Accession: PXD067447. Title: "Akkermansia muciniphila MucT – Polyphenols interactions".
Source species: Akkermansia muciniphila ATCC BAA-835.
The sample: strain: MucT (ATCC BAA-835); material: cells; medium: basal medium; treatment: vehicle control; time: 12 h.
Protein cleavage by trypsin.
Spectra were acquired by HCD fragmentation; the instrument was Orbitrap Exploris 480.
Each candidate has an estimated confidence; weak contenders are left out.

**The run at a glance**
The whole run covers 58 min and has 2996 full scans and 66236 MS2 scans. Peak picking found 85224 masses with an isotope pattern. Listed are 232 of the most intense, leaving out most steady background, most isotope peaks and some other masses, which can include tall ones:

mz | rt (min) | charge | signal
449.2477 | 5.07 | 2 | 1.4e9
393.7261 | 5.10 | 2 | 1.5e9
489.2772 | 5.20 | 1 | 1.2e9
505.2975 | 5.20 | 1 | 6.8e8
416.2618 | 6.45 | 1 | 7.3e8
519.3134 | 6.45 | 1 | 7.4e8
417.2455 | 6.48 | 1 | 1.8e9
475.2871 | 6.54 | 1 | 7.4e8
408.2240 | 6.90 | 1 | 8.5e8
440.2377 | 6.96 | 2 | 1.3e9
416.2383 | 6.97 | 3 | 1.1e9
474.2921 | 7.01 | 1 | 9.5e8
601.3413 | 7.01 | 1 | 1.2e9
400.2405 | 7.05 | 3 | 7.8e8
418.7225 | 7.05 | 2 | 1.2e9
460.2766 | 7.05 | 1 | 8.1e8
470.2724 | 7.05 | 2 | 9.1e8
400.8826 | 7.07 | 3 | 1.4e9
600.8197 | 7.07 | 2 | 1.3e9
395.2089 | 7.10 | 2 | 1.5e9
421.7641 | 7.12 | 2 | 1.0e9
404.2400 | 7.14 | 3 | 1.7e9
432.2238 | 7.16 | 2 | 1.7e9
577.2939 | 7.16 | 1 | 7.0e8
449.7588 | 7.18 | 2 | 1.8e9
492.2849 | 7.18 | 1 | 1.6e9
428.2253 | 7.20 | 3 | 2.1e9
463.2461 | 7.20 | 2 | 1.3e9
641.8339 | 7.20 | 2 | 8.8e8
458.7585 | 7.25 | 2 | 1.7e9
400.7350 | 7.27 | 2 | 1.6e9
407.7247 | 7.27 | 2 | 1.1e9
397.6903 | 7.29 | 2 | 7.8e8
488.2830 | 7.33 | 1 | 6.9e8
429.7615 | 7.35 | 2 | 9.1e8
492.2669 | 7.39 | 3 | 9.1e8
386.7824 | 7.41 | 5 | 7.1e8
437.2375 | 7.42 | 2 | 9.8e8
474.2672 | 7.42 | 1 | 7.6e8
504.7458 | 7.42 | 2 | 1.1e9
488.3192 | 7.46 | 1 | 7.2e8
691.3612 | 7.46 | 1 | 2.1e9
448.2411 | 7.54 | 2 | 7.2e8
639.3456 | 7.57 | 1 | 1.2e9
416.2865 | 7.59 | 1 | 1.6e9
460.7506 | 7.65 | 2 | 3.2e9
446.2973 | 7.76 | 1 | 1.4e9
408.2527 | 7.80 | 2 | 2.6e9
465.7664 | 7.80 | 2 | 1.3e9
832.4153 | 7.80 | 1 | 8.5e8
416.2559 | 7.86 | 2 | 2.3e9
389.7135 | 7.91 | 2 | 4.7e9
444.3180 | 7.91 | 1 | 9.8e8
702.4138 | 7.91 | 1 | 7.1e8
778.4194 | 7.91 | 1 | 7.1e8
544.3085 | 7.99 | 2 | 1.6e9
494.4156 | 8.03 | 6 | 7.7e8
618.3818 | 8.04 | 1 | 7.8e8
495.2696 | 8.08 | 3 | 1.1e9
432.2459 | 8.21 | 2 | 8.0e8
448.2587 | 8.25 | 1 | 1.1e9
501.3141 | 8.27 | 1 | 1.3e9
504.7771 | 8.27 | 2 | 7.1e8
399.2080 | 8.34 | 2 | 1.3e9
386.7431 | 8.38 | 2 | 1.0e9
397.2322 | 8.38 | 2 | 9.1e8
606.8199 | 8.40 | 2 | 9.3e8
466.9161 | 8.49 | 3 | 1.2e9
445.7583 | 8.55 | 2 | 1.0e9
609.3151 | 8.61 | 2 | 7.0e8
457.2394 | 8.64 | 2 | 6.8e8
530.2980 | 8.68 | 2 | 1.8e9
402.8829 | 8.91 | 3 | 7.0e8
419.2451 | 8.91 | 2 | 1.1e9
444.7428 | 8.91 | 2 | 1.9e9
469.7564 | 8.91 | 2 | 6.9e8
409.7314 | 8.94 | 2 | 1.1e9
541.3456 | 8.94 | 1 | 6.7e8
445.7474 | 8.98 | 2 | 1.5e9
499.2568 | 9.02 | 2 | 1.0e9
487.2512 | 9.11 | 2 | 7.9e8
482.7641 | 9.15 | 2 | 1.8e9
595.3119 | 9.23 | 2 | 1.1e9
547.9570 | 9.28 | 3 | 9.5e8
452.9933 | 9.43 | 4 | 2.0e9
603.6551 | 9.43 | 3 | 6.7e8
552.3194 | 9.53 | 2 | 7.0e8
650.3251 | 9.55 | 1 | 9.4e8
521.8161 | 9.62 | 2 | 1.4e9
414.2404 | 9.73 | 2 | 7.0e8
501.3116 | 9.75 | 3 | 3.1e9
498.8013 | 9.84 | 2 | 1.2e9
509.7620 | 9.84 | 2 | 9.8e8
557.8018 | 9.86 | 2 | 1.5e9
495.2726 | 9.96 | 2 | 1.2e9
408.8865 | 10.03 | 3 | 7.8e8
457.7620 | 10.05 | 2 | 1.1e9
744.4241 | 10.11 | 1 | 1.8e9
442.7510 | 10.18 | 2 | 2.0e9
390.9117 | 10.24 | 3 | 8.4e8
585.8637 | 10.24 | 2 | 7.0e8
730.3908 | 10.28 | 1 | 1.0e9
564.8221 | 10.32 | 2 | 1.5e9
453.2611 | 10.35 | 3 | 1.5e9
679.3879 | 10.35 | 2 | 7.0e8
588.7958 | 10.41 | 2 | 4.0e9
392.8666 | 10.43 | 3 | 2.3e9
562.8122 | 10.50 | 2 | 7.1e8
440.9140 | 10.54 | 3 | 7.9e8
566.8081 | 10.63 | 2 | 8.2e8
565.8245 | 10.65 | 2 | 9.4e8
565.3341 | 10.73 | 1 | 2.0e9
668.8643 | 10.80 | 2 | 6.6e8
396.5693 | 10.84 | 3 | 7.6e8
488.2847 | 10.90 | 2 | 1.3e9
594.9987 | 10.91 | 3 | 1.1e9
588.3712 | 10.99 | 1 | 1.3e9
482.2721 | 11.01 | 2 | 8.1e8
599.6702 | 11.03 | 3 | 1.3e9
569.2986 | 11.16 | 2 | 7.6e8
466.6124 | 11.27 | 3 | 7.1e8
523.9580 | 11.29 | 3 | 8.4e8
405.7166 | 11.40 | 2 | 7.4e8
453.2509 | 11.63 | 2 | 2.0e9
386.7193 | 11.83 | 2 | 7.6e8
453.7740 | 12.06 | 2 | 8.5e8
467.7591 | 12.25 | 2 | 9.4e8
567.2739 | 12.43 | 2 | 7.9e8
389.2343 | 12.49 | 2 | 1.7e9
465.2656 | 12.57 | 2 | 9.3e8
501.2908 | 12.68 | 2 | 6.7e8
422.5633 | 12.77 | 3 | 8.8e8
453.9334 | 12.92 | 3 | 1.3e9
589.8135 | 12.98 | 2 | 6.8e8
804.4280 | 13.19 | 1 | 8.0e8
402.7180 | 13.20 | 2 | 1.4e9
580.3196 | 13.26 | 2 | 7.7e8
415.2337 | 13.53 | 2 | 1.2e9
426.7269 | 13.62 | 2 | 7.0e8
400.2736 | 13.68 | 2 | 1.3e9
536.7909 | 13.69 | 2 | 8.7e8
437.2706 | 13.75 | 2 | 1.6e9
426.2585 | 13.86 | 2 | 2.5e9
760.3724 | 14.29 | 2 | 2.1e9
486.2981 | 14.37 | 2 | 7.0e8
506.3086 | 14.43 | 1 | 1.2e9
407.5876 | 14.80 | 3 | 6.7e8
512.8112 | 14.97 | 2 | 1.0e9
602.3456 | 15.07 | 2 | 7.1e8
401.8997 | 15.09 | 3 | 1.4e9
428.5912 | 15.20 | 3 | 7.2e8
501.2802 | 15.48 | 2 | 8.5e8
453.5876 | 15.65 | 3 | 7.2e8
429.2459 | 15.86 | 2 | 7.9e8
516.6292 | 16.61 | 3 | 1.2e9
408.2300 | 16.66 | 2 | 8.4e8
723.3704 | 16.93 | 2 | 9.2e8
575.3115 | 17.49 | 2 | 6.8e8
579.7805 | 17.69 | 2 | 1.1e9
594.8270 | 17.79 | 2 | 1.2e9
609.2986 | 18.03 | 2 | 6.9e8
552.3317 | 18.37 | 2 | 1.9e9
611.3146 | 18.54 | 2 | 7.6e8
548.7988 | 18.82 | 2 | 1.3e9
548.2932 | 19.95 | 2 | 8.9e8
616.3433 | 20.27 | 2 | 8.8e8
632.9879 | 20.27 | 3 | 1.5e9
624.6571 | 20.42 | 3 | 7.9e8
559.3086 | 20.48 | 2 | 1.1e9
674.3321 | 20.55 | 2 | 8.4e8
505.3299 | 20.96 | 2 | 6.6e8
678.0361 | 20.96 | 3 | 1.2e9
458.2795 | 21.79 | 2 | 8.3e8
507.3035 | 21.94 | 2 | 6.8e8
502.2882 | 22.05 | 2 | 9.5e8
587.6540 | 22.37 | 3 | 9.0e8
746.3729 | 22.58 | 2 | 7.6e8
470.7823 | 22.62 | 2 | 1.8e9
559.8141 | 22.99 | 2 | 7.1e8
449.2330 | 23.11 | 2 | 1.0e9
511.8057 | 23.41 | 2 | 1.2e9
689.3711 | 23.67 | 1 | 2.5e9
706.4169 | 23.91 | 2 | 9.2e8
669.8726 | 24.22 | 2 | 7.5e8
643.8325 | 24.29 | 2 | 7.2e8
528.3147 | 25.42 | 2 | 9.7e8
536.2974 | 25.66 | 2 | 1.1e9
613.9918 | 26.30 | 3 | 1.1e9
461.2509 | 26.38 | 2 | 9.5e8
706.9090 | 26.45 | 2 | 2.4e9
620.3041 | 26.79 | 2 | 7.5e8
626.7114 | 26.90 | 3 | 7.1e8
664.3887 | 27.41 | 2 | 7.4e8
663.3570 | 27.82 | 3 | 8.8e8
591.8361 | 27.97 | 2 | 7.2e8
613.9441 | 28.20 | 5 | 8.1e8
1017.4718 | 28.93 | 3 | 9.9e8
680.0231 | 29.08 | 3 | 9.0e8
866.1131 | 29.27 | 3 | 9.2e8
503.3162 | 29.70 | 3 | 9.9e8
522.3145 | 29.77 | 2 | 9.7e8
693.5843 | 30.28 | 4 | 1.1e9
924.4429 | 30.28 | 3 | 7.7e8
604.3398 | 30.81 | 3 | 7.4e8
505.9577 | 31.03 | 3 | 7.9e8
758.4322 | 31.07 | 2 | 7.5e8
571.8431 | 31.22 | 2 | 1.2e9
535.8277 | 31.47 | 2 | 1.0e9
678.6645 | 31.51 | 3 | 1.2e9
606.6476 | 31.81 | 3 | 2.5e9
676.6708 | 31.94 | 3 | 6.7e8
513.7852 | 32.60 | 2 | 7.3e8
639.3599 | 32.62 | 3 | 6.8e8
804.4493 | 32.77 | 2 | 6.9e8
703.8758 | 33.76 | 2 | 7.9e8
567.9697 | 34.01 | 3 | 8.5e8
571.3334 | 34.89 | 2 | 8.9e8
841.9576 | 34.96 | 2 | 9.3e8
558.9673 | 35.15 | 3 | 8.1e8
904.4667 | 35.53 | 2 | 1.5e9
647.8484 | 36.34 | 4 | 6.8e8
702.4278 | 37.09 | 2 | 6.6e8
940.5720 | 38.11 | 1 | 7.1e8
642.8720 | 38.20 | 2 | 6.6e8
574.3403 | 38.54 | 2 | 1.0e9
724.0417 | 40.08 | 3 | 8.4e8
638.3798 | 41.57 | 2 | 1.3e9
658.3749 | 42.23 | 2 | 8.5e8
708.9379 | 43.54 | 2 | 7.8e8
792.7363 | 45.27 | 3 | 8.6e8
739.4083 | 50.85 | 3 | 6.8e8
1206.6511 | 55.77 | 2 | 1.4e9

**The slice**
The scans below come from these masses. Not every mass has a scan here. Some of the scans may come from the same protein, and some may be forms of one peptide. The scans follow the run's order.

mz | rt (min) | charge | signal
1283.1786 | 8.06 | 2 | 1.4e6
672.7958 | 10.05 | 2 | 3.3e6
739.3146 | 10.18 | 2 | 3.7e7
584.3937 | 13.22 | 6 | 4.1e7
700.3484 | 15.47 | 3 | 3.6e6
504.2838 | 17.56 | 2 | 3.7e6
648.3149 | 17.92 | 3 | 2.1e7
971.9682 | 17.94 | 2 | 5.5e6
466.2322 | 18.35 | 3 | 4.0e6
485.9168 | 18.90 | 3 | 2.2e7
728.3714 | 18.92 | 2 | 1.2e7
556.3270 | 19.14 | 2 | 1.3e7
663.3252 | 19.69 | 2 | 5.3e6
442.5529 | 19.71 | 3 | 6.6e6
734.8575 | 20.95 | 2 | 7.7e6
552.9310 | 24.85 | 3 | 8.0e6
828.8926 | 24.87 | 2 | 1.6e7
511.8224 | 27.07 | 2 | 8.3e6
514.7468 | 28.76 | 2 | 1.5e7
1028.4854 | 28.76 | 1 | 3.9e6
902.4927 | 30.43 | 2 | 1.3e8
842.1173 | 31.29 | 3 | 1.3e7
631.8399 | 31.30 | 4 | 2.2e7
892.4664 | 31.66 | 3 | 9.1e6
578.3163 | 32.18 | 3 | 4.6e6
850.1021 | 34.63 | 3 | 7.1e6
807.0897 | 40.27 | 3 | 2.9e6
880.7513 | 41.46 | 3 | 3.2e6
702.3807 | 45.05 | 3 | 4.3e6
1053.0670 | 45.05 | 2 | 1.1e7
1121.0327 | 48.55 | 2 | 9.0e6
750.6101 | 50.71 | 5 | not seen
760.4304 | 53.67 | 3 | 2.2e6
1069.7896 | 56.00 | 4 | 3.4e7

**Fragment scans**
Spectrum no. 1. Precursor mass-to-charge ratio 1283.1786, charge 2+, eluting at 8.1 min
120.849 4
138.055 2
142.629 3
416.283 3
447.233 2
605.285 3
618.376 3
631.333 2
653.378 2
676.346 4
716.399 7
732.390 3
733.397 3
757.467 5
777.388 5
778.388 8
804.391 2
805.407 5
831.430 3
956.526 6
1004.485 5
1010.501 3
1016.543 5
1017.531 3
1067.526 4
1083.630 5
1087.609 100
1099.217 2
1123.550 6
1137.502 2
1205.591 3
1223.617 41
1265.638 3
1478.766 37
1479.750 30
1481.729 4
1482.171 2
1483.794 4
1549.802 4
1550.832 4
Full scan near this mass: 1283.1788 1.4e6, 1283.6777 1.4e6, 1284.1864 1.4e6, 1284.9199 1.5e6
What each peak is: no assignments
Shortlist: no confident match

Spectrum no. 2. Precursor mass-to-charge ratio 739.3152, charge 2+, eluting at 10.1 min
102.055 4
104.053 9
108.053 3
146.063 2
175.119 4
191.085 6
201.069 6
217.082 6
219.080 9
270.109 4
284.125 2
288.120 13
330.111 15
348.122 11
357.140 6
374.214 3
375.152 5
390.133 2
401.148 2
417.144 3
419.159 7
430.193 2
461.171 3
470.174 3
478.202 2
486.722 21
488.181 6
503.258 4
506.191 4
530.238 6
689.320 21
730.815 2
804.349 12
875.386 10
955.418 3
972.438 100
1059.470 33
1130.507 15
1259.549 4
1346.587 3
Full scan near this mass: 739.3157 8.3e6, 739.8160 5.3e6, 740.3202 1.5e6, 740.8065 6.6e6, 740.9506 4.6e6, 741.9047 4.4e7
What each peak is: y1 +R (175.119), y3 +QA (374.214), y4 +E (503.258), y6 +GE (689.320), y7 +D (804.349), y8 +A (875.386), y9 +P (972.438), y9²⁺ (486.722), y10 +S (1059.470), y10²⁺ (530.238), y11 +A (1130.507), y12 +E (1259.549), y13 +S (1346.587), b2 +MS (219.080), b3 +E (348.122), b4 +A (419.159), b5 +S (506.191), y9-NH3 (955.418), b2-H2O (201.069), b3-H2O (330.111), b4-H2O (401.148), b5-H2O (488.181), a2 (191.085), internal-SE (217.082), internal-SEA-H2O (270.109), internal-PAD (284.125), internal-SEA (288.120), internal-SEAS (375.152), E immonium (102.055), M immonium (104.053)
Shortlist:
* MSEASPADGEEQAR: high
From: L-fucose transporter (Amuc_1833, B2UN40)

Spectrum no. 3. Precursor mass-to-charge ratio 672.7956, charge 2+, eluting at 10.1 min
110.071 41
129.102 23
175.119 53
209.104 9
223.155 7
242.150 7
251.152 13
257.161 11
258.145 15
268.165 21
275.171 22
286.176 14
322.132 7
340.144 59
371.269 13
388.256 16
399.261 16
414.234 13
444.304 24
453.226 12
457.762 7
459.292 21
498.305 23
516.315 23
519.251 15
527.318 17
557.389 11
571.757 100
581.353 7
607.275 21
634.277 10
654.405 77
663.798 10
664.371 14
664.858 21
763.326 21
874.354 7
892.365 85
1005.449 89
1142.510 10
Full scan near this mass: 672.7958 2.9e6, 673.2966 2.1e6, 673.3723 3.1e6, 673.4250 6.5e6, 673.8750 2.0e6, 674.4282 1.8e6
What each peak is: y1 +R (175.119), y4 +ENT (519.251), y5 +D (634.277), y6 +E (763.326), y7 +E (892.365), y8 +L (1005.449), y9 +H (1142.510), y9²⁺ (571.757), y10²⁺ +A (607.275), b3 +MAH (340.144), b4 +L (453.226), y7-H2O (874.354), b3-H2O (322.132), p-H2O²⁺ (663.798), internal-AH (209.104), internal-HL-CO (223.155), internal-HL (251.152), H immonium (110.071)
Shortlist:
* MAHLEEDENTR: high
From: Disulfide bond chaperones of the HSP33 family-like protein (Amuc_1025, B2UQW6)

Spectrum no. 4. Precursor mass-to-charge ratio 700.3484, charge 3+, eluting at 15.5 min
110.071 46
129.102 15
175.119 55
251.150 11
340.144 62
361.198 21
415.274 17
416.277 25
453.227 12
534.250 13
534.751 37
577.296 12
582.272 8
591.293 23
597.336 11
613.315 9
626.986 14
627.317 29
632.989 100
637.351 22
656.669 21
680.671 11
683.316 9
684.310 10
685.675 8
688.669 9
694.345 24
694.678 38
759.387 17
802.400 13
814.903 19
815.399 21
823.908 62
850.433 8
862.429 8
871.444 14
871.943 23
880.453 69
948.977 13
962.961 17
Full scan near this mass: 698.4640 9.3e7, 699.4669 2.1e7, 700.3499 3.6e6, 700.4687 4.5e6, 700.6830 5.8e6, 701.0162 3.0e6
Against scan 3, this peptide measures about 754.45 Da heavier. The peaks in common include scan 3's b3, b4 and y1. Moved by the same mass, divided by the ion's charge: scan 3's y9²⁺ to 948.977 (y15²⁺ here).
What each peak is: y1 +R (175.119), y10²⁺ (637.351), y12²⁺ +ED (759.387), y13²⁺ +E (823.908), y14²⁺ +L (880.453), y15²⁺ +H (948.977), y15³⁺ (632.989), y16³⁺ +A (656.669), b3 +MAH (340.144), b4 +L (453.227), b5 +E (582.272), b16²⁺ (962.961), y13-H2O²⁺ (814.903), y13-NH3²⁺ (815.399), y14-H2O²⁺ (871.444), y14-NH3²⁺ (871.943), p-H2O³⁺ (694.345), p-NH3³⁺ (694.678), internal-HL (251.150), H immonium (110.071)
Shortlist:
* MAHLEEDENTRVLETRR: fairly high
From: Disulfide bond chaperones of the HSP33 family-like protein (Amuc_1025, B2UQW6)

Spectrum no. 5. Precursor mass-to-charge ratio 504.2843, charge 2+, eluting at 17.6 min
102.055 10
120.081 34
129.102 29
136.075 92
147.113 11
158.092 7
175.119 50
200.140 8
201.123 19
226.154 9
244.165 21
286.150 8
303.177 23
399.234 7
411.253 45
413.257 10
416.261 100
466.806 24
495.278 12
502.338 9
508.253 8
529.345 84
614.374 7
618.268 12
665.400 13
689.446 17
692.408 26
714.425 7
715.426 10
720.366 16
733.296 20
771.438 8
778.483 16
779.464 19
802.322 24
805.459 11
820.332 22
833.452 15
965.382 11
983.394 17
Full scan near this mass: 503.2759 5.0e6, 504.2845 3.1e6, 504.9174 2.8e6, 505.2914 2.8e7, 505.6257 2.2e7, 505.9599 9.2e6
What each peak is: y1 +R (175.119), y4 +TLL (502.338), y5 +Y (665.400), y6²⁺ +R (411.253), b6 (720.366), b7 +L (833.452), y1-NH3 (158.092), a7 (805.459), p-H2O²⁺ (495.278), Y immonium (136.075)
Shortlist:
* ADRYTLLR: high
From: RNA polymerase, sigma-24 subunit, ECF subfamily (Amuc_1158, B2UR98)
Apparently also in the isolation window: KSDGTEDSYILQR/3 at m/z 504.58, with y2 (303.177), y3 (416.261), y4 (529.345), y5 (692.408), b7 (733.296), b8 (820.332), b9 (983.394)

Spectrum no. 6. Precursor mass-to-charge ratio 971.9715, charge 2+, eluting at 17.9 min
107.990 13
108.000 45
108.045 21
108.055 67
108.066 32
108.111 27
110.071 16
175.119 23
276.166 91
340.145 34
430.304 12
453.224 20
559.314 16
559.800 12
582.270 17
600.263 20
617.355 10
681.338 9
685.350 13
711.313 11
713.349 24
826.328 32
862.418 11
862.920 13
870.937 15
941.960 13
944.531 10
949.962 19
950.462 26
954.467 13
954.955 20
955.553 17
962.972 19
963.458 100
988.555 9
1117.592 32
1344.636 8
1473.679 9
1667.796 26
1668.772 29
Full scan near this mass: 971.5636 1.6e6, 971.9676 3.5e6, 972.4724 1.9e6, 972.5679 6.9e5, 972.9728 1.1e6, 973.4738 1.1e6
Compared with scan 4, the neutral mass is about 156.09 Da lighter. The peaks in common include scan 4's b3, b4, b5 and y1. Moved by the same mass, divided by the ion's charge: scan 4's y12²⁺ to 681.338 (y11²⁺ here), y15²⁺ to 870.937 (y14²⁺ here).
What each peak is: y1 +R (175.119), y2 +T (276.166), y5 +VLE (617.355), y8 +NTR (988.555), y9 +E (1117.592), y11²⁺ +ED (681.338), y14²⁺ +HLE (870.937), b3 +MAH (340.145), b4 +L (453.224), b5 +E (582.270), b6 +E (711.313), b7 +D (826.328), b14 (1667.796), y11-NH3 (1344.636), y12-NH3 (1473.679), y14-NH3²⁺ (862.418), p-H2O²⁺ (962.972), p-NH3²⁺ (963.458), H immonium (110.071), y14-NH3²⁺ isotope (862.920)
Shortlist:
* MAHLEEDENTRVLETR: high
From: Disulfide bond chaperones of the HSP33 family-like protein (Amuc_1025, B2UQW6)

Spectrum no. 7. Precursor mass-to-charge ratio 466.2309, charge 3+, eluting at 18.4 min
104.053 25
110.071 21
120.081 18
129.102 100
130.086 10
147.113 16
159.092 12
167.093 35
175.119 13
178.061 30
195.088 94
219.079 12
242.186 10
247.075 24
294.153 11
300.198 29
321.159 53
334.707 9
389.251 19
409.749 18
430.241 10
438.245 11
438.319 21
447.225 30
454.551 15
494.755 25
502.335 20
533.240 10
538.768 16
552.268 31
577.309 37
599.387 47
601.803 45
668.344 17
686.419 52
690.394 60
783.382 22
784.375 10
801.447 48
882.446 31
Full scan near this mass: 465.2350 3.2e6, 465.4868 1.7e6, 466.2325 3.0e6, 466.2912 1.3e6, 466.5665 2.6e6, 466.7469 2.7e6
What each peak is: y1 +K (147.113), y2 +C[Propionamide] (321.159), y4 +PD (533.240), y7²⁺ +WLR (494.755), y8²⁺ +D (552.268), y9²⁺ +V (601.803), y10³⁺ +H (447.225), b2 +GH (195.088), b3 +V (294.153), b9²⁺ (538.768), y1-H2O (129.102), y1-NH3 (130.086), a2 (167.093), H immonium (110.071), W immonium (159.092)
Shortlist:
* GHVDWLRPDC[Propionamide]K: fairly high
From: S-adenosylmethionine synthase (metK, B2UR09)

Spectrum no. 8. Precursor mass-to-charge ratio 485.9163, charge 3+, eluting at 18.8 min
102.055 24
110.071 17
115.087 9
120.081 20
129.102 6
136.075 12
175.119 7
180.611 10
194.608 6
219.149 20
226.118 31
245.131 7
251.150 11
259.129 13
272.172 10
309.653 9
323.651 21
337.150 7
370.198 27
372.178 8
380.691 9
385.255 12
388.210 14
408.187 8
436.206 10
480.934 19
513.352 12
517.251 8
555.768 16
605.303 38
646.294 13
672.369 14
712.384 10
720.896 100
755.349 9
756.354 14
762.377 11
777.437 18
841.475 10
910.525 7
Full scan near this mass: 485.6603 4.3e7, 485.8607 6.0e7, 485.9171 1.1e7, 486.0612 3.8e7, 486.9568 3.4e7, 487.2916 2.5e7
What each peak is: y1 +R (175.119), y8 (762.377), y12²⁺ (555.768), y13²⁺ +V (605.303), a2 (219.149), H immonium (110.071), F immonium (120.081)
Shortlist:
* FVVGGPHGDSGLTGR: fairly high
From: S-adenosylmethionine synthase (metK, B2UR09)
Apparently also in the isolation window: HLHEEPQIPNYRPHYKLPR/5 at m/z 485.66, with b2 (251.150), y2 (272.172), y3 (385.255), b3 (388.210), y4 (513.352), b4 (517.251), b5 (646.294), y7 (910.525)

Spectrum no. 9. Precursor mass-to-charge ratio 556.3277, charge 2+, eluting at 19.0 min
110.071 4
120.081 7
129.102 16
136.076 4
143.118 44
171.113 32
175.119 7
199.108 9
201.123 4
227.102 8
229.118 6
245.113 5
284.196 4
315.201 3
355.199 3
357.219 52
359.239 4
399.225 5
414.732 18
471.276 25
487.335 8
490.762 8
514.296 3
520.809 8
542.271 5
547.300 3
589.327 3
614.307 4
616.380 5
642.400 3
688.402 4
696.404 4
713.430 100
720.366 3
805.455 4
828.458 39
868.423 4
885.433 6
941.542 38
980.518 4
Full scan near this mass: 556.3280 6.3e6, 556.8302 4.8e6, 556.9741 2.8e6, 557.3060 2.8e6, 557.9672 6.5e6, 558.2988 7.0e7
What each peak is: y1 +R (175.119), y3 +IA (359.239), y4 +K (487.335), y5 +E (616.380), y6 +P (713.430), y6²⁺ (357.219), y7 +D (828.458), y7²⁺ (414.732), y8 +I (941.542), y8²⁺ (471.276), y9²⁺ +V (520.809), b2 +AV (171.113), b3 +I (284.196), b4 +D (399.225), y6-NH3 (696.404), a2 (143.118), internal-PE-CO (199.108), internal-ID-CO (201.123), internal-PE (227.102), internal-ID (229.118), internal-PEK (355.199)
Shortlist:
* AVIDPEKIAR: high
From: S-adenosylmethionine synthase (metK, B2UR09)

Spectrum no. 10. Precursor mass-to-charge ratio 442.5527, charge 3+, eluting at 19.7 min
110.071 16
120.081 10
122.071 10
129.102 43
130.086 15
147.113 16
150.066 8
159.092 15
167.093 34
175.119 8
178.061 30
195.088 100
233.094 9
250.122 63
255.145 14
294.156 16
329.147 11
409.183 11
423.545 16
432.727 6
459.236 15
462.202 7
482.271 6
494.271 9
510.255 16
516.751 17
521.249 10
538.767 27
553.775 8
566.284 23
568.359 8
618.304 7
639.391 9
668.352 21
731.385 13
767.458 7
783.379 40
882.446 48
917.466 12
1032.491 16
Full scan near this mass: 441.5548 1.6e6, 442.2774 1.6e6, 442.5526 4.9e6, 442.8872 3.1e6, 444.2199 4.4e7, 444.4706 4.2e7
Against scan 7, this peptide measures about 71.03 Da lighter. Recurring here: scan 7's b2, b3, b9²⁺ and y1. Moved by the same mass, divided by the ion's charge: that scan's y2 to 250.122, y4 to 462.202, y7²⁺ to 459.236, y8²⁺ to 516.751, y9²⁺ to 566.284.
What each peak is: y1 +K (147.113), y2 +C (250.122), y4 +PD (462.202), y5 +R (618.304), y6 +L (731.385), y7 +W (917.466), y7²⁺ (459.236), y8 +D (1032.491), y8²⁺ (516.751), y9²⁺ +V (566.284), y10³⁺ +H (423.545), b2 +GH (195.088), b3 +V (294.156), b4 +D (409.183), b7²⁺ +WLR (432.727), b9²⁺ +PD (538.767), y1-H2O (129.102), y1-NH3 (130.086), y2-NH3 (233.094), a2 (167.093), internal-LRPD (482.271), H immonium (110.071), W immonium (159.092)
Shortlist:
* GHVDWLRPDCK: high
From: S-adenosylmethionine synthase (metK, B2UR09)

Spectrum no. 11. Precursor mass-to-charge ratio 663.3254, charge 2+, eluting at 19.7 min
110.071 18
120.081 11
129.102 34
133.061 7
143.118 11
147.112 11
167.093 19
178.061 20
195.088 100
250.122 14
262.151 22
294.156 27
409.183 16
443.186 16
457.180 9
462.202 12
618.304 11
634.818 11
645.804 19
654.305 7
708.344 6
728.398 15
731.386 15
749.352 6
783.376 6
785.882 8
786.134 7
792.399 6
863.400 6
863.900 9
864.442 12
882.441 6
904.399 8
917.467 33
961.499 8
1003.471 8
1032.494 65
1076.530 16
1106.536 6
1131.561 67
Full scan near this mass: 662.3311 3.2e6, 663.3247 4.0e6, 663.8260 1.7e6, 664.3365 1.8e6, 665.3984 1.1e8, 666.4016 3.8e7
The same neutral mass as scan 10, in a different charge state and at about the same time. Recurring here: scan 10's b4, y1, y2, y4, y5, y6, y7 and y8.
What each peak is: y1 +K (147.112), y2 +C (250.122), y4 +PD (462.202), y5 +R (618.304), y6 +L (731.386), y7 +W (917.467), y8 +D (1032.494), y9 +V (1131.561), y10²⁺ +H (634.818), b2 +GH (195.088), b3 +V (294.156), b4 +D (409.183), b6 +WL (708.344), b7 +R (864.442), b8 +P (961.499), b9 +D (1076.530), y1-H2O (129.102), a2 (167.093), H immonium (110.071)
Shortlist:
* GHVDWLRPDCK: high
From: S-adenosylmethionine synthase (metK, B2UR09)

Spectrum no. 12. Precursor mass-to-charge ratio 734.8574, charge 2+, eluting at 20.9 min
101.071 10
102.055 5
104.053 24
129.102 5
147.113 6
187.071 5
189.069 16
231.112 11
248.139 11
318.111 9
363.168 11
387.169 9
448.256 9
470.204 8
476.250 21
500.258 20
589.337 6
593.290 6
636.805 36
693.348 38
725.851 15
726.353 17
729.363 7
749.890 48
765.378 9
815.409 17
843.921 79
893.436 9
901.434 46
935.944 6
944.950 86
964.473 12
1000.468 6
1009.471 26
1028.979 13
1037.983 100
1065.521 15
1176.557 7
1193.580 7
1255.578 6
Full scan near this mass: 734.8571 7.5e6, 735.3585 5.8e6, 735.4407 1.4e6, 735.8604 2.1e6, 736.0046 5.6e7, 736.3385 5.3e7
What each peak is: y1 +K (147.113), y6 (765.378), y7 +Q (893.436), y8 +A (964.473), y9 +T (1065.521), y1-H2O (129.102), y10-NH3 (1176.557), b3-NH3 (387.169), a1 (101.071), a2 (248.139), p-H2O²⁺ (725.851), E immonium (102.055), p-H2O²⁺ isotope (726.353)
Shortlist:
* QFQTAQENFVEK: high
From: L-fucose transporter (Amuc_1833, B2UN40)

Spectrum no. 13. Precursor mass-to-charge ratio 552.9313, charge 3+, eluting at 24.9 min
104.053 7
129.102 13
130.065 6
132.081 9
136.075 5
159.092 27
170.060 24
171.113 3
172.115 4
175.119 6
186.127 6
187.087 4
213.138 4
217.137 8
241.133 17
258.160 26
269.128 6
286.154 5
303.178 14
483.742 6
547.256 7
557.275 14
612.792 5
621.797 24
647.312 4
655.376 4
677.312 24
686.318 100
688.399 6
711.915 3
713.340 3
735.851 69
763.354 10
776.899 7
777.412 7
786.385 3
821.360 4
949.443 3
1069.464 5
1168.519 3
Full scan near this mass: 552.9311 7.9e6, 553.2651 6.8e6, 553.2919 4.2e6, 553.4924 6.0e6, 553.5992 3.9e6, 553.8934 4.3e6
What each peak is: y1 +R (175.119), y2 +Q (303.178), y5 +QSE (647.312), y7²⁺ +YR (483.742), y8²⁺ +F (557.275), y9²⁺ +E (621.797), y10²⁺ +E (686.318), y11²⁺ +V (735.851), b2 +WV (286.154), y6-NH3 (786.385), y7-NH3 (949.443), y9-H2O²⁺ (612.792), y10-H2O²⁺ (677.312), a2 (258.160), p-NH3³⁺ (547.256), Y immonium (136.075), W immonium (159.092)
Shortlist:
* WVEEFYRQSEQR: high
From: Disulfide bond chaperones of the HSP33 family-like protein (Amuc_1025, B2UQW6)

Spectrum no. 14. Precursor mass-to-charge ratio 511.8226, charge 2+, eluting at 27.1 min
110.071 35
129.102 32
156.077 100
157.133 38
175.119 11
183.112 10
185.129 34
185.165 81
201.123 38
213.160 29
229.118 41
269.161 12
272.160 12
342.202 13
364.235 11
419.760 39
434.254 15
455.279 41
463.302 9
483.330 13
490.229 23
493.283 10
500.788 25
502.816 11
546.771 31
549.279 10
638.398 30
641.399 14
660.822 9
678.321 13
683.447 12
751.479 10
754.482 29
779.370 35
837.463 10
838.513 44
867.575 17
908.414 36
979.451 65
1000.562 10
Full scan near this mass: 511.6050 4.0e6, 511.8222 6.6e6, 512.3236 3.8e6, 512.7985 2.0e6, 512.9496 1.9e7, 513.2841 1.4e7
What each peak is: y1 +H (156.077), y2 +L (269.161), y5 +KQL (638.398), y6 +L (751.479), y7 +S (838.513), y7²⁺ (419.760), y8²⁺ +A (455.279), b2 +LA (185.129), b3 +S (272.160), b6 +LKQ (641.399), b7 +L (754.482), y3-H2O (364.235), a2 (157.133), p-H2O²⁺ (502.816), internal-SL-H2O (183.112), internal-SL (201.123), internal-LKQL (483.330), H immonium (110.071)
Shortlist:
* LASLKQLLH: high
From: S-adenosylmethionine synthase (metK, B2UR09)
Apparently also in the isolation window: LVEVLAETEDKMR/3 at m/z 511.61, with y1 (175.119), b2 (213.160), b3 (342.202), y3 (434.254), y4 (549.279), y5 (678.321), y6 (779.370), y7 (908.414), y8 (979.451)

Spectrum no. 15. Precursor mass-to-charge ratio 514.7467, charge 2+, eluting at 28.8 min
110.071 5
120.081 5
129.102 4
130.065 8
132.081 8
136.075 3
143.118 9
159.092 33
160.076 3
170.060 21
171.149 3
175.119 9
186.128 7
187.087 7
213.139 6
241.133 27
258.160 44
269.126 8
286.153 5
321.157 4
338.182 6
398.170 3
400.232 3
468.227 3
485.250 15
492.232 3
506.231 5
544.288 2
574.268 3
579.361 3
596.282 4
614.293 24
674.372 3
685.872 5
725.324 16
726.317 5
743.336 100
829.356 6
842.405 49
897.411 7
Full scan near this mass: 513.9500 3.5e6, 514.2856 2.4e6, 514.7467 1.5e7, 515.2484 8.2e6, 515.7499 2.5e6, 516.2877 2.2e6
What each peak is: y1 +R (175.119), y2 +Y (338.182), y3 +F (485.250), y4 +E (614.293), y5 +E (743.336), y6 +V (842.405), b2 +WV (286.153), y2-NH3 (321.157), y3-NH3 (468.227), y4-H2O (596.282), y5-H2O (725.324), a2 (258.160), p-NH3²⁺ (506.231), F immonium (120.081), Y immonium (136.075), W immonium (159.092)
Shortlist:
* WVEEFYR: high
From: Disulfide bond chaperones of the HSP33 family-like protein (Amuc_1025, B2UQW6)

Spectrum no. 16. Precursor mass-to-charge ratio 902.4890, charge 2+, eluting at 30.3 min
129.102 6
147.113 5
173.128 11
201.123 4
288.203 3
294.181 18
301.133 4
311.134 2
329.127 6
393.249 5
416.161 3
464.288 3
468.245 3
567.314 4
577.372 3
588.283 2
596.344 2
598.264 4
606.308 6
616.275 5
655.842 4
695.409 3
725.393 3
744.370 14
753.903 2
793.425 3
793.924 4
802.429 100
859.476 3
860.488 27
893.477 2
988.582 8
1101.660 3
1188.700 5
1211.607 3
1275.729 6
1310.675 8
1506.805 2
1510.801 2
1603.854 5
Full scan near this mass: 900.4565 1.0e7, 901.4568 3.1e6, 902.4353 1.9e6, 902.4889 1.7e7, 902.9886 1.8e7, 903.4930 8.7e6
What each peak is: y1 +K (147.113), y2 +F (294.181), y3 +V (393.249), y4 +A (464.288), y5 +L (577.372), y8 +PGE (860.488), y9 +K (988.582), y10 +L (1101.660), y11 +S (1188.700), y12 +S (1275.729), y13²⁺ +C[Propionamide] (725.393), y14 +G (1506.805), y14²⁺ (753.903), y15 +P (1603.854), y15²⁺ (802.429), b2 +SL (201.123), b6 (616.275), b15 (1510.801), y1-H2O (129.102), y15-H2O²⁺ (793.425), b6-H2O (598.264), a2 (173.128), a6 (588.283), p-H2O²⁺ (893.477), internal-PGC[Propionamide] (329.127), internal-PGC[Propionamide]S (416.161), internal-PGELA (468.245), internal-PGELAV (567.314), y15-H2O²⁺ isotope (793.924)
Shortlist:
* SLPGC[Propionamide]SSLKPGELAVFK: fairly high
From: L-fucose transporter (Amuc_1833, B2UN40)

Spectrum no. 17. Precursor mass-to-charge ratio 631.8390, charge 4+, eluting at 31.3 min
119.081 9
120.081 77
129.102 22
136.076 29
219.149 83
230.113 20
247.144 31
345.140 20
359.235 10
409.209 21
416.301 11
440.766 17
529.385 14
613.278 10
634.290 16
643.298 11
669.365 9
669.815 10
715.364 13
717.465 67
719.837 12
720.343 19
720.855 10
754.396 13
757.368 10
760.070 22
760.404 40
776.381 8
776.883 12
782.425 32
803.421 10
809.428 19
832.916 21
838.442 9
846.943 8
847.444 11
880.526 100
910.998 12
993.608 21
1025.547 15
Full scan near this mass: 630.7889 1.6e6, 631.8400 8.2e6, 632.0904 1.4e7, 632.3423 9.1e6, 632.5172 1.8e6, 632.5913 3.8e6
What each peak is: y3 +LRK (416.301), y4 +L (529.385), y6 +ST (717.465), y6²⁺ (359.235), y7 +Y (880.526), y7²⁺ (440.766), y8 +L (993.608), y13²⁺ (782.425), y14²⁺ +E (846.943), y15²⁺ +K (910.998), y19³⁺ (760.070), b2 +VF (247.144), y1-H2O (129.102), y14-NH3²⁺ (838.442), b13-H2O²⁺ (757.368), a2 (219.149), internal-TQ (230.113), internal-TQD (345.140), F immonium (120.081), Y immonium (136.076), y19³⁺ isotope (760.404), y14²⁺ isotope (847.444)
Shortlist:
* VFTQDIKEPEENTLYSTLLRK: high
From: Disulfide bond chaperones of the HSP33 family-like protein (Amuc_1025, B2UQW6)

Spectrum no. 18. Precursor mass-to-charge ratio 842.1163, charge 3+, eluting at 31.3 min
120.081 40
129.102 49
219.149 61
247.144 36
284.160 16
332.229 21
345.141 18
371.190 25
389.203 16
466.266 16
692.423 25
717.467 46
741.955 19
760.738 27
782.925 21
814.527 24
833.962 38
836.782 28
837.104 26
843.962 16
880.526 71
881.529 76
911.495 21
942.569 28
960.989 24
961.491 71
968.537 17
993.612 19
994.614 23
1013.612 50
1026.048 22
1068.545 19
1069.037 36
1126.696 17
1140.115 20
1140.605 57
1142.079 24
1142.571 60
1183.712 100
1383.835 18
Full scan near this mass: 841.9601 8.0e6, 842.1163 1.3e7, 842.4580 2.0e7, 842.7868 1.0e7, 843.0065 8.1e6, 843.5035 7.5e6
The same neutral mass as scan 17, in a different charge state and at about the same time. The peaks in common include scan 17's b2, y6, y7 and y8.
What each peak is: y6 (717.467), y7 +Y (880.526), y8 +L (993.612), b2 +VF (247.144), b8 (961.491), y1-H2O (129.102), a2 (219.149), internal-TQD (345.141), F immonium (120.081), y7 isotope (881.529), y8 isotope (994.614)
Shortlist:
* VFTQDIKEPEENTLYSTLLRK: fairly high
From: Disulfide bond chaperones of the HSP33 family-like protein (Amuc_1025, B2UQW6)
Apparently also in the isolation window: TTVSIGLAQGLQAIGKK/2 at m/z 843.00, with y3 (332.229), b4 (389.203), y9 (942.569), y10 (1013.612), y11 (1126.696), y12 (1183.712), y14 (1383.835)

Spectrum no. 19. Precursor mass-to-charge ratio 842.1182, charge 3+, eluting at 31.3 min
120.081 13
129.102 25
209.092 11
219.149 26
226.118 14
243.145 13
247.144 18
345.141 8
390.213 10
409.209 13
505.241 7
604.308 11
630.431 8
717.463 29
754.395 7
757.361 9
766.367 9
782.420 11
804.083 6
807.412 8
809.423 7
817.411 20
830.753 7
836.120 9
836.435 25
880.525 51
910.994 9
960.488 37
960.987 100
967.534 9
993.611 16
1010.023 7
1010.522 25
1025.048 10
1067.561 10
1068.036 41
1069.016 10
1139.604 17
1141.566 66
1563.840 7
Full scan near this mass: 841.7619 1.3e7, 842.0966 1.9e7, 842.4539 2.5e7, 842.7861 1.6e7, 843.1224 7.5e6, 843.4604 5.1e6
Same precursor as scan 18 and at about the same time. Shared peaks include that scan's b2, y6, y7 and y8.
What each peak is: y5 (630.431), y6 +S (717.463), y7 +Y (880.525), y8 +L (993.611), y13 (1563.840), y13²⁺ (782.420), y15²⁺ +KE (910.994), y16²⁺ +I (967.534), y17²⁺ +D (1025.048), y19²⁺ +TQ (1139.604), b2 +VF (247.144), b13²⁺ (766.367), y1-H2O (129.102), b13-H2O²⁺ (757.361), a2 (219.149), p-H2O³⁺ (836.120), p-NH3³⁺ (836.435), internal-TQD (345.141), F immonium (120.081)
Shortlist:
* VFTQDIKEPEENTLYSTLLRK: fairly high
From: Disulfide bond chaperones of the HSP33 family-like protein (Amuc_1025, B2UQW6)

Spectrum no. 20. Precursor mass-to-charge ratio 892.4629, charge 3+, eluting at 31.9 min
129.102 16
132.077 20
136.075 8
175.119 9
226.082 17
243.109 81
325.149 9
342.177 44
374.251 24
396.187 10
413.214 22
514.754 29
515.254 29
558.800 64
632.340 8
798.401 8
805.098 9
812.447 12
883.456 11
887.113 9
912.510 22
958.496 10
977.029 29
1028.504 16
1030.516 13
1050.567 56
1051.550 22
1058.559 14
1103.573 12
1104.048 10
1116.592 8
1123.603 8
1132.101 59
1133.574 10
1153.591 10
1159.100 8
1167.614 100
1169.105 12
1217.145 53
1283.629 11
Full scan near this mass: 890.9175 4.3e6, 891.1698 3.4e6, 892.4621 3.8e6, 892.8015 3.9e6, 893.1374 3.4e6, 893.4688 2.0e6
What each peak is: y3 +ARK (374.251), y10 (1030.516), y15²⁺ (812.447), y17²⁺ +SI (912.510), y18²⁺ +E (977.029), y19²⁺ +F (1050.567), y20²⁺ +Y (1132.101), y21²⁺ +A (1167.614), y22²⁺ +V (1217.145), b2 +NQ (243.109), b3 +V (342.177), b4 +A (413.214), b17²⁺ (958.496), b19²⁺ +EA (1058.559), y1-H2O (129.102), y21-NH3²⁺ (1159.100), b2-NH3 (226.082), b3-NH3 (325.149), b4-NH3 (396.187), Y immonium (136.075)
Shortlist:
* NQVAYFESINRPLIAQAEAADARK: fairly high
From: L-fucose transporter (Amuc_1833, B2UN40)

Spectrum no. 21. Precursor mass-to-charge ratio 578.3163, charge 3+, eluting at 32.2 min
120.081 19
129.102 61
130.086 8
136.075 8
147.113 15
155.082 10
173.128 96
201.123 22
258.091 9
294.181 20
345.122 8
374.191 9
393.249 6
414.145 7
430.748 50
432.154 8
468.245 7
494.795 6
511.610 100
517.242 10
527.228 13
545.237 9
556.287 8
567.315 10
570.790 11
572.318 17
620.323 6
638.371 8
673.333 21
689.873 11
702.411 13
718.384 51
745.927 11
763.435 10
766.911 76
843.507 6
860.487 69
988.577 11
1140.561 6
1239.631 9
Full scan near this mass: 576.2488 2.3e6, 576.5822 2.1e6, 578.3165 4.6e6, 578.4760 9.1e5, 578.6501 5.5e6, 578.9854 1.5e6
Compared with scan 16, the neutral mass is about 71.04 Da lighter. The peaks in common include scan 16's b2, y1, y2, y3, y8 and y9. Moved by the same mass, divided by the ion's charge: scan 16's b6 to 545.237, y13²⁺ to 689.873, y14²⁺ to 718.384, y15²⁺ to 766.911.
What each peak is: y1 +K (147.113), y2 +F (294.181), y3 +V (393.249), y7 (763.435), y8 +P (860.487), y8²⁺ (430.748), y9 +K (988.577), y9²⁺ (494.795), y12²⁺ +SSL (638.371), y13²⁺ +C (689.873), y14²⁺ +G (718.384), y15²⁺ +P (766.911), y15³⁺ (511.610), b2 +SL (201.123), b6 (545.237), y1-H2O (129.102), y1-NH3 (130.086), b6-H2O (527.228), a2 (173.128), a6 (517.242), internal-PG (155.082), internal-PGC (258.091), internal-PGCS (345.122), internal-PGCSS (432.154), internal-PGELA (468.245), internal-PGELAV (567.315), F immonium (120.081)
Shortlist:
* SLPGCSSLKPGELAVFK: high
From: L-fucose transporter (Amuc_1833, B2UN40)

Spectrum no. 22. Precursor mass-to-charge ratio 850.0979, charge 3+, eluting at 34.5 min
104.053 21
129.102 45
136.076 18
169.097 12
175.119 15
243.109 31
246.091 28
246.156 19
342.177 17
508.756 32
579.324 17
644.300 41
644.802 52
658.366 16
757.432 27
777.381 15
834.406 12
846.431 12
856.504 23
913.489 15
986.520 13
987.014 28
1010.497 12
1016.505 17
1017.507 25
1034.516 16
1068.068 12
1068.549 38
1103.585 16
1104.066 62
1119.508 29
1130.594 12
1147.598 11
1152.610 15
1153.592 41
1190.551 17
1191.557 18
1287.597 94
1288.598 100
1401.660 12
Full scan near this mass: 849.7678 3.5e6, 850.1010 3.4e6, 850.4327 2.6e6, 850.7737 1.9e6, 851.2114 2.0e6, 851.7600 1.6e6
Compared with scan 20, the neutral mass is about 127.09 Da lighter. The peaks in common include that scan's b2 and b3. Moved by the same mass, divided by the ion's charge: scan 20's y18²⁺ to 913.489 (y17²⁺ here), y19²⁺ to 987.014 (y18²⁺ here), y20²⁺ to 1068.549 (y19²⁺ here), y21²⁺ to 1104.066 (y20²⁺ here), y22²⁺ to 1153.592 (y21²⁺ here).
What each peak is: y1 +R (175.119), y2 +A (246.156), y10 (1016.505), y10²⁺ (508.756), y17²⁺ (913.489), y18²⁺ +F (987.014), y19²⁺ +Y (1068.549), y20²⁺ +A (1104.066), y21²⁺ +V (1153.592), b2 +NQ (243.109), b3 +V (342.177), Y immonium (136.076)
Shortlist:
* NQVAYFESINRPLIAQ[Deamidated]AEAADAR: medium
From: L-fucose transporter (Amuc_1833, B2UN40), if the peptide is right

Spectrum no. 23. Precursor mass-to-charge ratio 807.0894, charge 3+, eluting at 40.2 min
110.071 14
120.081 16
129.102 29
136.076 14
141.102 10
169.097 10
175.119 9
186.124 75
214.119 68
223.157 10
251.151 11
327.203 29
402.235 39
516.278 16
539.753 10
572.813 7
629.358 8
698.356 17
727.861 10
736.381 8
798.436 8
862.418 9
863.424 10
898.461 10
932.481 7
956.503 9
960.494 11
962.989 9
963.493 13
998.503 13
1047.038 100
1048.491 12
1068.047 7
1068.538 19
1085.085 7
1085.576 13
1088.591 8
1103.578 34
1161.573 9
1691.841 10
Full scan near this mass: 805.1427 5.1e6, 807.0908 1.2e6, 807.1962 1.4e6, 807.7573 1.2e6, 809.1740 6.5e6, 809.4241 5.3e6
What each peak is: y4 (402.235), y5 +N (516.278), y6 +I (629.358), y9 +EYF (1068.538), y12²⁺ +ERT (727.861), y15²⁺ +LLD (898.461), y16²⁺ +E (962.989), y17²⁺ +A (998.503), y18²⁺ +P (1047.038), y18³⁺ (698.356), y19²⁺ +L (1103.578), b2 +NV (214.119), b3 +L (327.203), y1-H2O (129.102), a2 (186.124), internal-PA-CO (141.102), internal-PA (169.097), F immonium (120.081), Y immonium (136.076), y16²⁺ isotope (963.493)
Shortlist:
* NVLPAELLDERTEYFINPTGK: high
From: S-adenosylmethionine synthase (metK, B2UR09)

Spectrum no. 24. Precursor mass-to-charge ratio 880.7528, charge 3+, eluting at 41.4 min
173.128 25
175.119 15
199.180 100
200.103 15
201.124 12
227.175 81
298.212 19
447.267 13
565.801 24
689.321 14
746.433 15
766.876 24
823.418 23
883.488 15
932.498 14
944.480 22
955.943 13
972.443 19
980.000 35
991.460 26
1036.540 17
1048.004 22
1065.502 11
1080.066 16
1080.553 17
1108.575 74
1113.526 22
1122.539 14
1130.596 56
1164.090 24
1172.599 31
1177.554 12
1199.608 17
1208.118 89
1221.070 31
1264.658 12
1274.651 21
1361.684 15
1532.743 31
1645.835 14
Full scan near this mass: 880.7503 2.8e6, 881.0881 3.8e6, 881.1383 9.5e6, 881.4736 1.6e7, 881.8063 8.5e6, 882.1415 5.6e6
Compared with scan 2, the neutral mass is about 1162.62 Da heavier. Shared peaks include that scan's y1, y6 and y9.
What each peak is: y1 +R (175.119), y6 (689.321), y9 +PAD (972.443), b2 +SL (201.124), a2 (173.128)
Shortlist:
* SLSGAMLALYRMSEASPADGEEQAR: low
From: L-fucose transporter (Amuc_1833, B2UN40), if the peptide is right
Apparently also in the isolation window: ILAQGSLAEILGNSGSPTGEWLSGKR/3 at m/z 881.14, with b2 (227.175), b3 (298.212), y4 (447.267), y6 (746.433), b9 (883.488), y8 (932.498), y10 (1130.596), y12 (1274.651), y13 (1361.684), y15 (1532.743), y16 (1645.835)

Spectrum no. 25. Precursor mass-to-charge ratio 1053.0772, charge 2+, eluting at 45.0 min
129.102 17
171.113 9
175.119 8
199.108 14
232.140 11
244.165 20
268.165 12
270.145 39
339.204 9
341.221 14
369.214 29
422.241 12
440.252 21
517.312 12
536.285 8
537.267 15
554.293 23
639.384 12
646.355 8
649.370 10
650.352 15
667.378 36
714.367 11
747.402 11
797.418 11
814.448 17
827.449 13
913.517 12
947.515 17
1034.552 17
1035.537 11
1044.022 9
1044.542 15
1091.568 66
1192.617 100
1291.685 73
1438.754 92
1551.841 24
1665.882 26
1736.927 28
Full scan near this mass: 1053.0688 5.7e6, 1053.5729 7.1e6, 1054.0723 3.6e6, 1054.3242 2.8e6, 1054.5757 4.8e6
What each peak is: y1 +R (175.119), y2 +G (232.140), y5 +SVV (517.312), y6 +E (646.355), y7 +T (747.402), y9 +SL (947.515), y10 +S (1034.552), y11 +G (1091.568), y12 +T (1192.617), y13 +V (1291.685), y14 +F (1438.754), y15 +L (1551.841), y16 +N (1665.882), y17 +A (1736.927), b2 +TP (199.108), b3 +A (270.145), b4 +V (369.214), b5 +A (440.252), b6 +N (554.293), b7 +L (667.378), b8 +F (814.448), b9 +V (913.517), b5-H2O (422.241), b6-H2O (536.285), b6-NH3 (537.267), b7-H2O (649.370), b7-NH3 (650.352), b8-NH3 (797.418), a2 (171.113), a4 (341.221), a7 (639.384), p-NH3²⁺ (1044.542), internal-PAV (268.165), internal-PAVA (339.204)
Shortlist:
* TPAVANLFVTGSSLTESVVGR: fairly high
From: Disulfide bond chaperones of the HSP33 family-like protein (Amuc_1025, B2UQW6)

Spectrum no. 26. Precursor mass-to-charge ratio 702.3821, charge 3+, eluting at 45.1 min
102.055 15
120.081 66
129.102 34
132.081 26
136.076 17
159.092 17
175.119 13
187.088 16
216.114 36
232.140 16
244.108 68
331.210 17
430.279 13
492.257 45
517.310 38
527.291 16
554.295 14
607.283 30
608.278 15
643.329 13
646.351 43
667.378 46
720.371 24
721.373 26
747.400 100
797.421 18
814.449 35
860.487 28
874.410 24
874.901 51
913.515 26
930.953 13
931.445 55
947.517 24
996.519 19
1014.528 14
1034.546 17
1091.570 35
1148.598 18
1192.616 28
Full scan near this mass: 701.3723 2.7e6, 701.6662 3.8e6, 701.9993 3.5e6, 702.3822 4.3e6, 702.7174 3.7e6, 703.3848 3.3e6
The same neutral mass as scan 25, in a different charge state and at about the same time. Shared peaks include scan 25's y2, y5, y6, y7, y9, y10, y11 and y12.
What each peak is: y1 +R (175.119), y2 +G (232.140), y3 +V (331.210), y4 +V (430.279), y5 +S (517.310), y6 +E (646.351), y7 +T (747.400), y8 +L (860.487), y9 +S (947.517), y10 +S (1034.546), y11 +G (1091.570), y12 +T (1192.616), b6 (554.295), b7 +L (667.378), b8 +F (814.449), b9 +V (913.515), b8-NH3 (797.421), E immonium (102.055), F immonium (120.081)
Shortlist:
* TPAVANLFVTGSSLTESVVGR: high
From: Disulfide bond chaperones of the HSP33 family-like protein (Amuc_1025, B2UQW6)

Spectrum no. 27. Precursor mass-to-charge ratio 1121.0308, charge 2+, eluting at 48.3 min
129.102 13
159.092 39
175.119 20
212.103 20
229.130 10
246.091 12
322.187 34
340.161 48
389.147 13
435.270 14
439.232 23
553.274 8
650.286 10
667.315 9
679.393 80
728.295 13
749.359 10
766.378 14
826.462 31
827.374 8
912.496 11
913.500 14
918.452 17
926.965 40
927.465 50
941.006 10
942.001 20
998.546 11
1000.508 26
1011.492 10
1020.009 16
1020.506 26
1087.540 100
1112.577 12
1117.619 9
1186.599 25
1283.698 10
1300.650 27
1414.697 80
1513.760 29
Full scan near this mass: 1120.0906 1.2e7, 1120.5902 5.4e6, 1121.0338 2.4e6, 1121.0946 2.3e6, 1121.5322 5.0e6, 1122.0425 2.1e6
What each peak is: no assignments
Shortlist: no reliable match

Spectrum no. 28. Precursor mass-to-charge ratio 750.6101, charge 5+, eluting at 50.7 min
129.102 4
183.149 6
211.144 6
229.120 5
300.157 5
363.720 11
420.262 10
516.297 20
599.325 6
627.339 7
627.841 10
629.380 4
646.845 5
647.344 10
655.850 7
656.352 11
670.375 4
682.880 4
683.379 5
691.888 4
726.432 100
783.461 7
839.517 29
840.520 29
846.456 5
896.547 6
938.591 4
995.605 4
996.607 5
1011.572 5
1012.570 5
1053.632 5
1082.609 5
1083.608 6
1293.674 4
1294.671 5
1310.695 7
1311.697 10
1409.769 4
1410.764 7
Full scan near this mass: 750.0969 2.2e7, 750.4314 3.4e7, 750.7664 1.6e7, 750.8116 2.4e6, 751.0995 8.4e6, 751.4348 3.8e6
What each peak is: no assignments
Shortlist: none found
Part of the spectrum fits: LDALKEILDANGGVLPLPMIR/3 at m/z 750.10, with b2 (229.120), b3 (300.157), y4 (516.297), y5 (629.380), b6 (670.375), y6 (726.432), b7 (783.461), y7 (839.517), b8 (896.547), y8 (938.591), y9 (995.605), b9 (1011.572), b10 (1082.609), b13 (1310.695), b14 (1409.769)

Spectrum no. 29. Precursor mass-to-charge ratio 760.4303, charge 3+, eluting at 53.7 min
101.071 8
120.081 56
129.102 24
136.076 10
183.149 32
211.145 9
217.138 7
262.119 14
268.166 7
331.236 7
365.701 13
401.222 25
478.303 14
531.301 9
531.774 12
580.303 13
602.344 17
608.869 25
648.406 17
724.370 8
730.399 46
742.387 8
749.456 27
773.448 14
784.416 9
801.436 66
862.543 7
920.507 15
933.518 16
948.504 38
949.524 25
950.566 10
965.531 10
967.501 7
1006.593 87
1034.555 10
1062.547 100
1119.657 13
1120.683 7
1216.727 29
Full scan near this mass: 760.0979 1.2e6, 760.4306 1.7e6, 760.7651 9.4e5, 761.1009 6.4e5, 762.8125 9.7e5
What each peak is: y3 +LAK (331.236), y4 +F (478.303), y6 +GI (648.406), y7 +T (749.456), y8 +L (862.543), y10 +GS (1006.593), y12 +PI (1216.727), y12²⁺ (608.869), b4 (531.301), b5 +A (602.344), b6 +Q (730.399), b6²⁺ (365.701), b7 +A (801.436), b7²⁺ (401.222), b8 +F (948.504), b9 +N (1062.547), b9²⁺ (531.774), b10²⁺ +P (580.303), y1-H2O (129.102), b7-NH3 (784.416), b18-H2O²⁺ (965.531), a8 (920.507), a9 (1034.555), internal-PI-CO (183.149), internal-PI (211.145), internal-NF (262.119), internal-PIG (268.166), Q immonium (101.071), F immonium (120.081)
Shortlist:
* RLNFAQAFNPIGSLTGIFLAK picked at isotope +1: high
From: L-fucose transporter (Amuc_1833, B2UN40)

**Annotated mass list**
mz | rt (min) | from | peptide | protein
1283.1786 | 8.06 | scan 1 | unknown | -
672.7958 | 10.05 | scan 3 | MAHLEEDENTR | Disulfide bond chaperones of the HSP33 family-like protein (B2UQW6)
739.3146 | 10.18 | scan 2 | MSEASPADGEEQAR | L-fucose transporter (B2UN40)
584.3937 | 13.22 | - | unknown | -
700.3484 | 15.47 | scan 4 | MAHLEEDENTRVLETRR | Disulfide bond chaperones of the HSP33 family-like protein (B2UQW6)
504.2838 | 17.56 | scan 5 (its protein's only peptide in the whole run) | ADRYTLLR | RNA polymerase, sigma-24 subunit, ECF subfamily (B2UR98) (rests on one peptide)
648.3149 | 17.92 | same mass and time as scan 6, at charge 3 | MAHLEEDENTRVLETR | Disulfide bond chaperones of the HSP33 family-like protein (B2UQW6)
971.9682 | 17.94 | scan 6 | MAHLEEDENTRVLETR | Disulfide bond chaperones of the HSP33 family-like protein (B2UQW6)
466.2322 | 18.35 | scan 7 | GHVDWLRPDC[Propionamide]K | metK
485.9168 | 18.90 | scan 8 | FVVGGPHGDSGLTGR | metK
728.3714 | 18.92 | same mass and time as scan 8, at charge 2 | FVVGGPHGDSGLTGR | metK
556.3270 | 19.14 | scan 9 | AVIDPEKIAR | metK
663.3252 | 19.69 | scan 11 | GHVDWLRPDCK | metK
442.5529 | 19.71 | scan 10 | GHVDWLRPDCK | metK
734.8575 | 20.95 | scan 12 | QFQTAQENFVEK | L-fucose transporter (B2UN40)
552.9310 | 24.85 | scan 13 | WVEEFYRQSEQR | Disulfide bond chaperones of the HSP33 family-like protein (B2UQW6)
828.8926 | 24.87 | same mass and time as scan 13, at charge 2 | WVEEFYRQSEQR | Disulfide bond chaperones of the HSP33 family-like protein (B2UQW6)
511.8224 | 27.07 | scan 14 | LASLKQLLH | metK
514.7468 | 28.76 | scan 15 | WVEEFYR | Disulfide bond chaperones of the HSP33 family-like protein (B2UQW6)
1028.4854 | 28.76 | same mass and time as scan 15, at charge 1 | WVEEFYR | Disulfide bond chaperones of the HSP33 family-like protein (B2UQW6)
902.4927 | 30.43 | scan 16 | SLPGC[Propionamide]SSLKPGELAVFK | L-fucose transporter (B2UN40)
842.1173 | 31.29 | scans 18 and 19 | VFTQDIKEPEENTLYSTLLRK | Disulfide bond chaperones of the HSP33 family-like protein (B2UQW6)
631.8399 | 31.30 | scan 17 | VFTQDIKEPEENTLYSTLLRK | Disulfide bond chaperones of the HSP33 family-like protein (B2UQW6)
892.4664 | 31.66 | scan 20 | NQVAYFESINRPLIAQAEAADARK | L-fucose transporter (B2UN40)
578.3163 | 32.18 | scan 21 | SLPGCSSLKPGELAVFK | L-fucose transporter (B2UN40)
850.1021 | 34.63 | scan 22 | NQVAYFESINRPLIAQ[Deamidated]AEAADAR (uncertain) | L-fucose transporter (B2UN40), if the peptide is right
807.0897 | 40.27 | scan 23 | NVLPAELLDERTEYFINPTGK | metK
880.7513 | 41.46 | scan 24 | SLSGAMLALYRMSEASPADGEEQAR (uncertain) | L-fucose transporter (B2UN40), if the peptide is right
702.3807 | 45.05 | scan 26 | TPAVANLFVTGSSLTESVVGR | Disulfide bond chaperones of the HSP33 family-like protein (B2UQW6)
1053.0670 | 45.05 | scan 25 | TPAVANLFVTGSSLTESVVGR | Disulfide bond chaperones of the HSP33 family-like protein (B2UQW6)
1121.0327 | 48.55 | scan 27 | unknown | -
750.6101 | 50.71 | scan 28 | unknown | -
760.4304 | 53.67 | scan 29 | RLNFAQAFNPIGSLTGIFLAK picked at isotope +1 | L-fucose transporter (B2UN40)
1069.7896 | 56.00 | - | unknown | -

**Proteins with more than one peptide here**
- Scans 2, 12, 16, 20, 21 and 29: 5 peptides of L-fucose transporter (Amuc_1833, B2UN40). These scans cover residues 146-166, 453-476, 488-501, 530-546 and 594-605 of its 644 residues. Scans 22 and 24 may belong here too.
- Scans 3, 4, 6, 13, 15, 17, 18, 19, 25 and 26: 7 peptides of Disulfide bond chaperones of the HSP33 family-like protein (Amuc_1025, B2UQW6). These scans cover residues 83-124, 143-154 and 188-204 of its 257 residues.
- Scans 7, 8, 9, 10, 11, 14 and 23: 5 peptides of S-adenosylmethionine synthase (metK, B2UR09). These scans cover residues 64-73, 166-176, 220-255 and 386-394 of its 394 residues.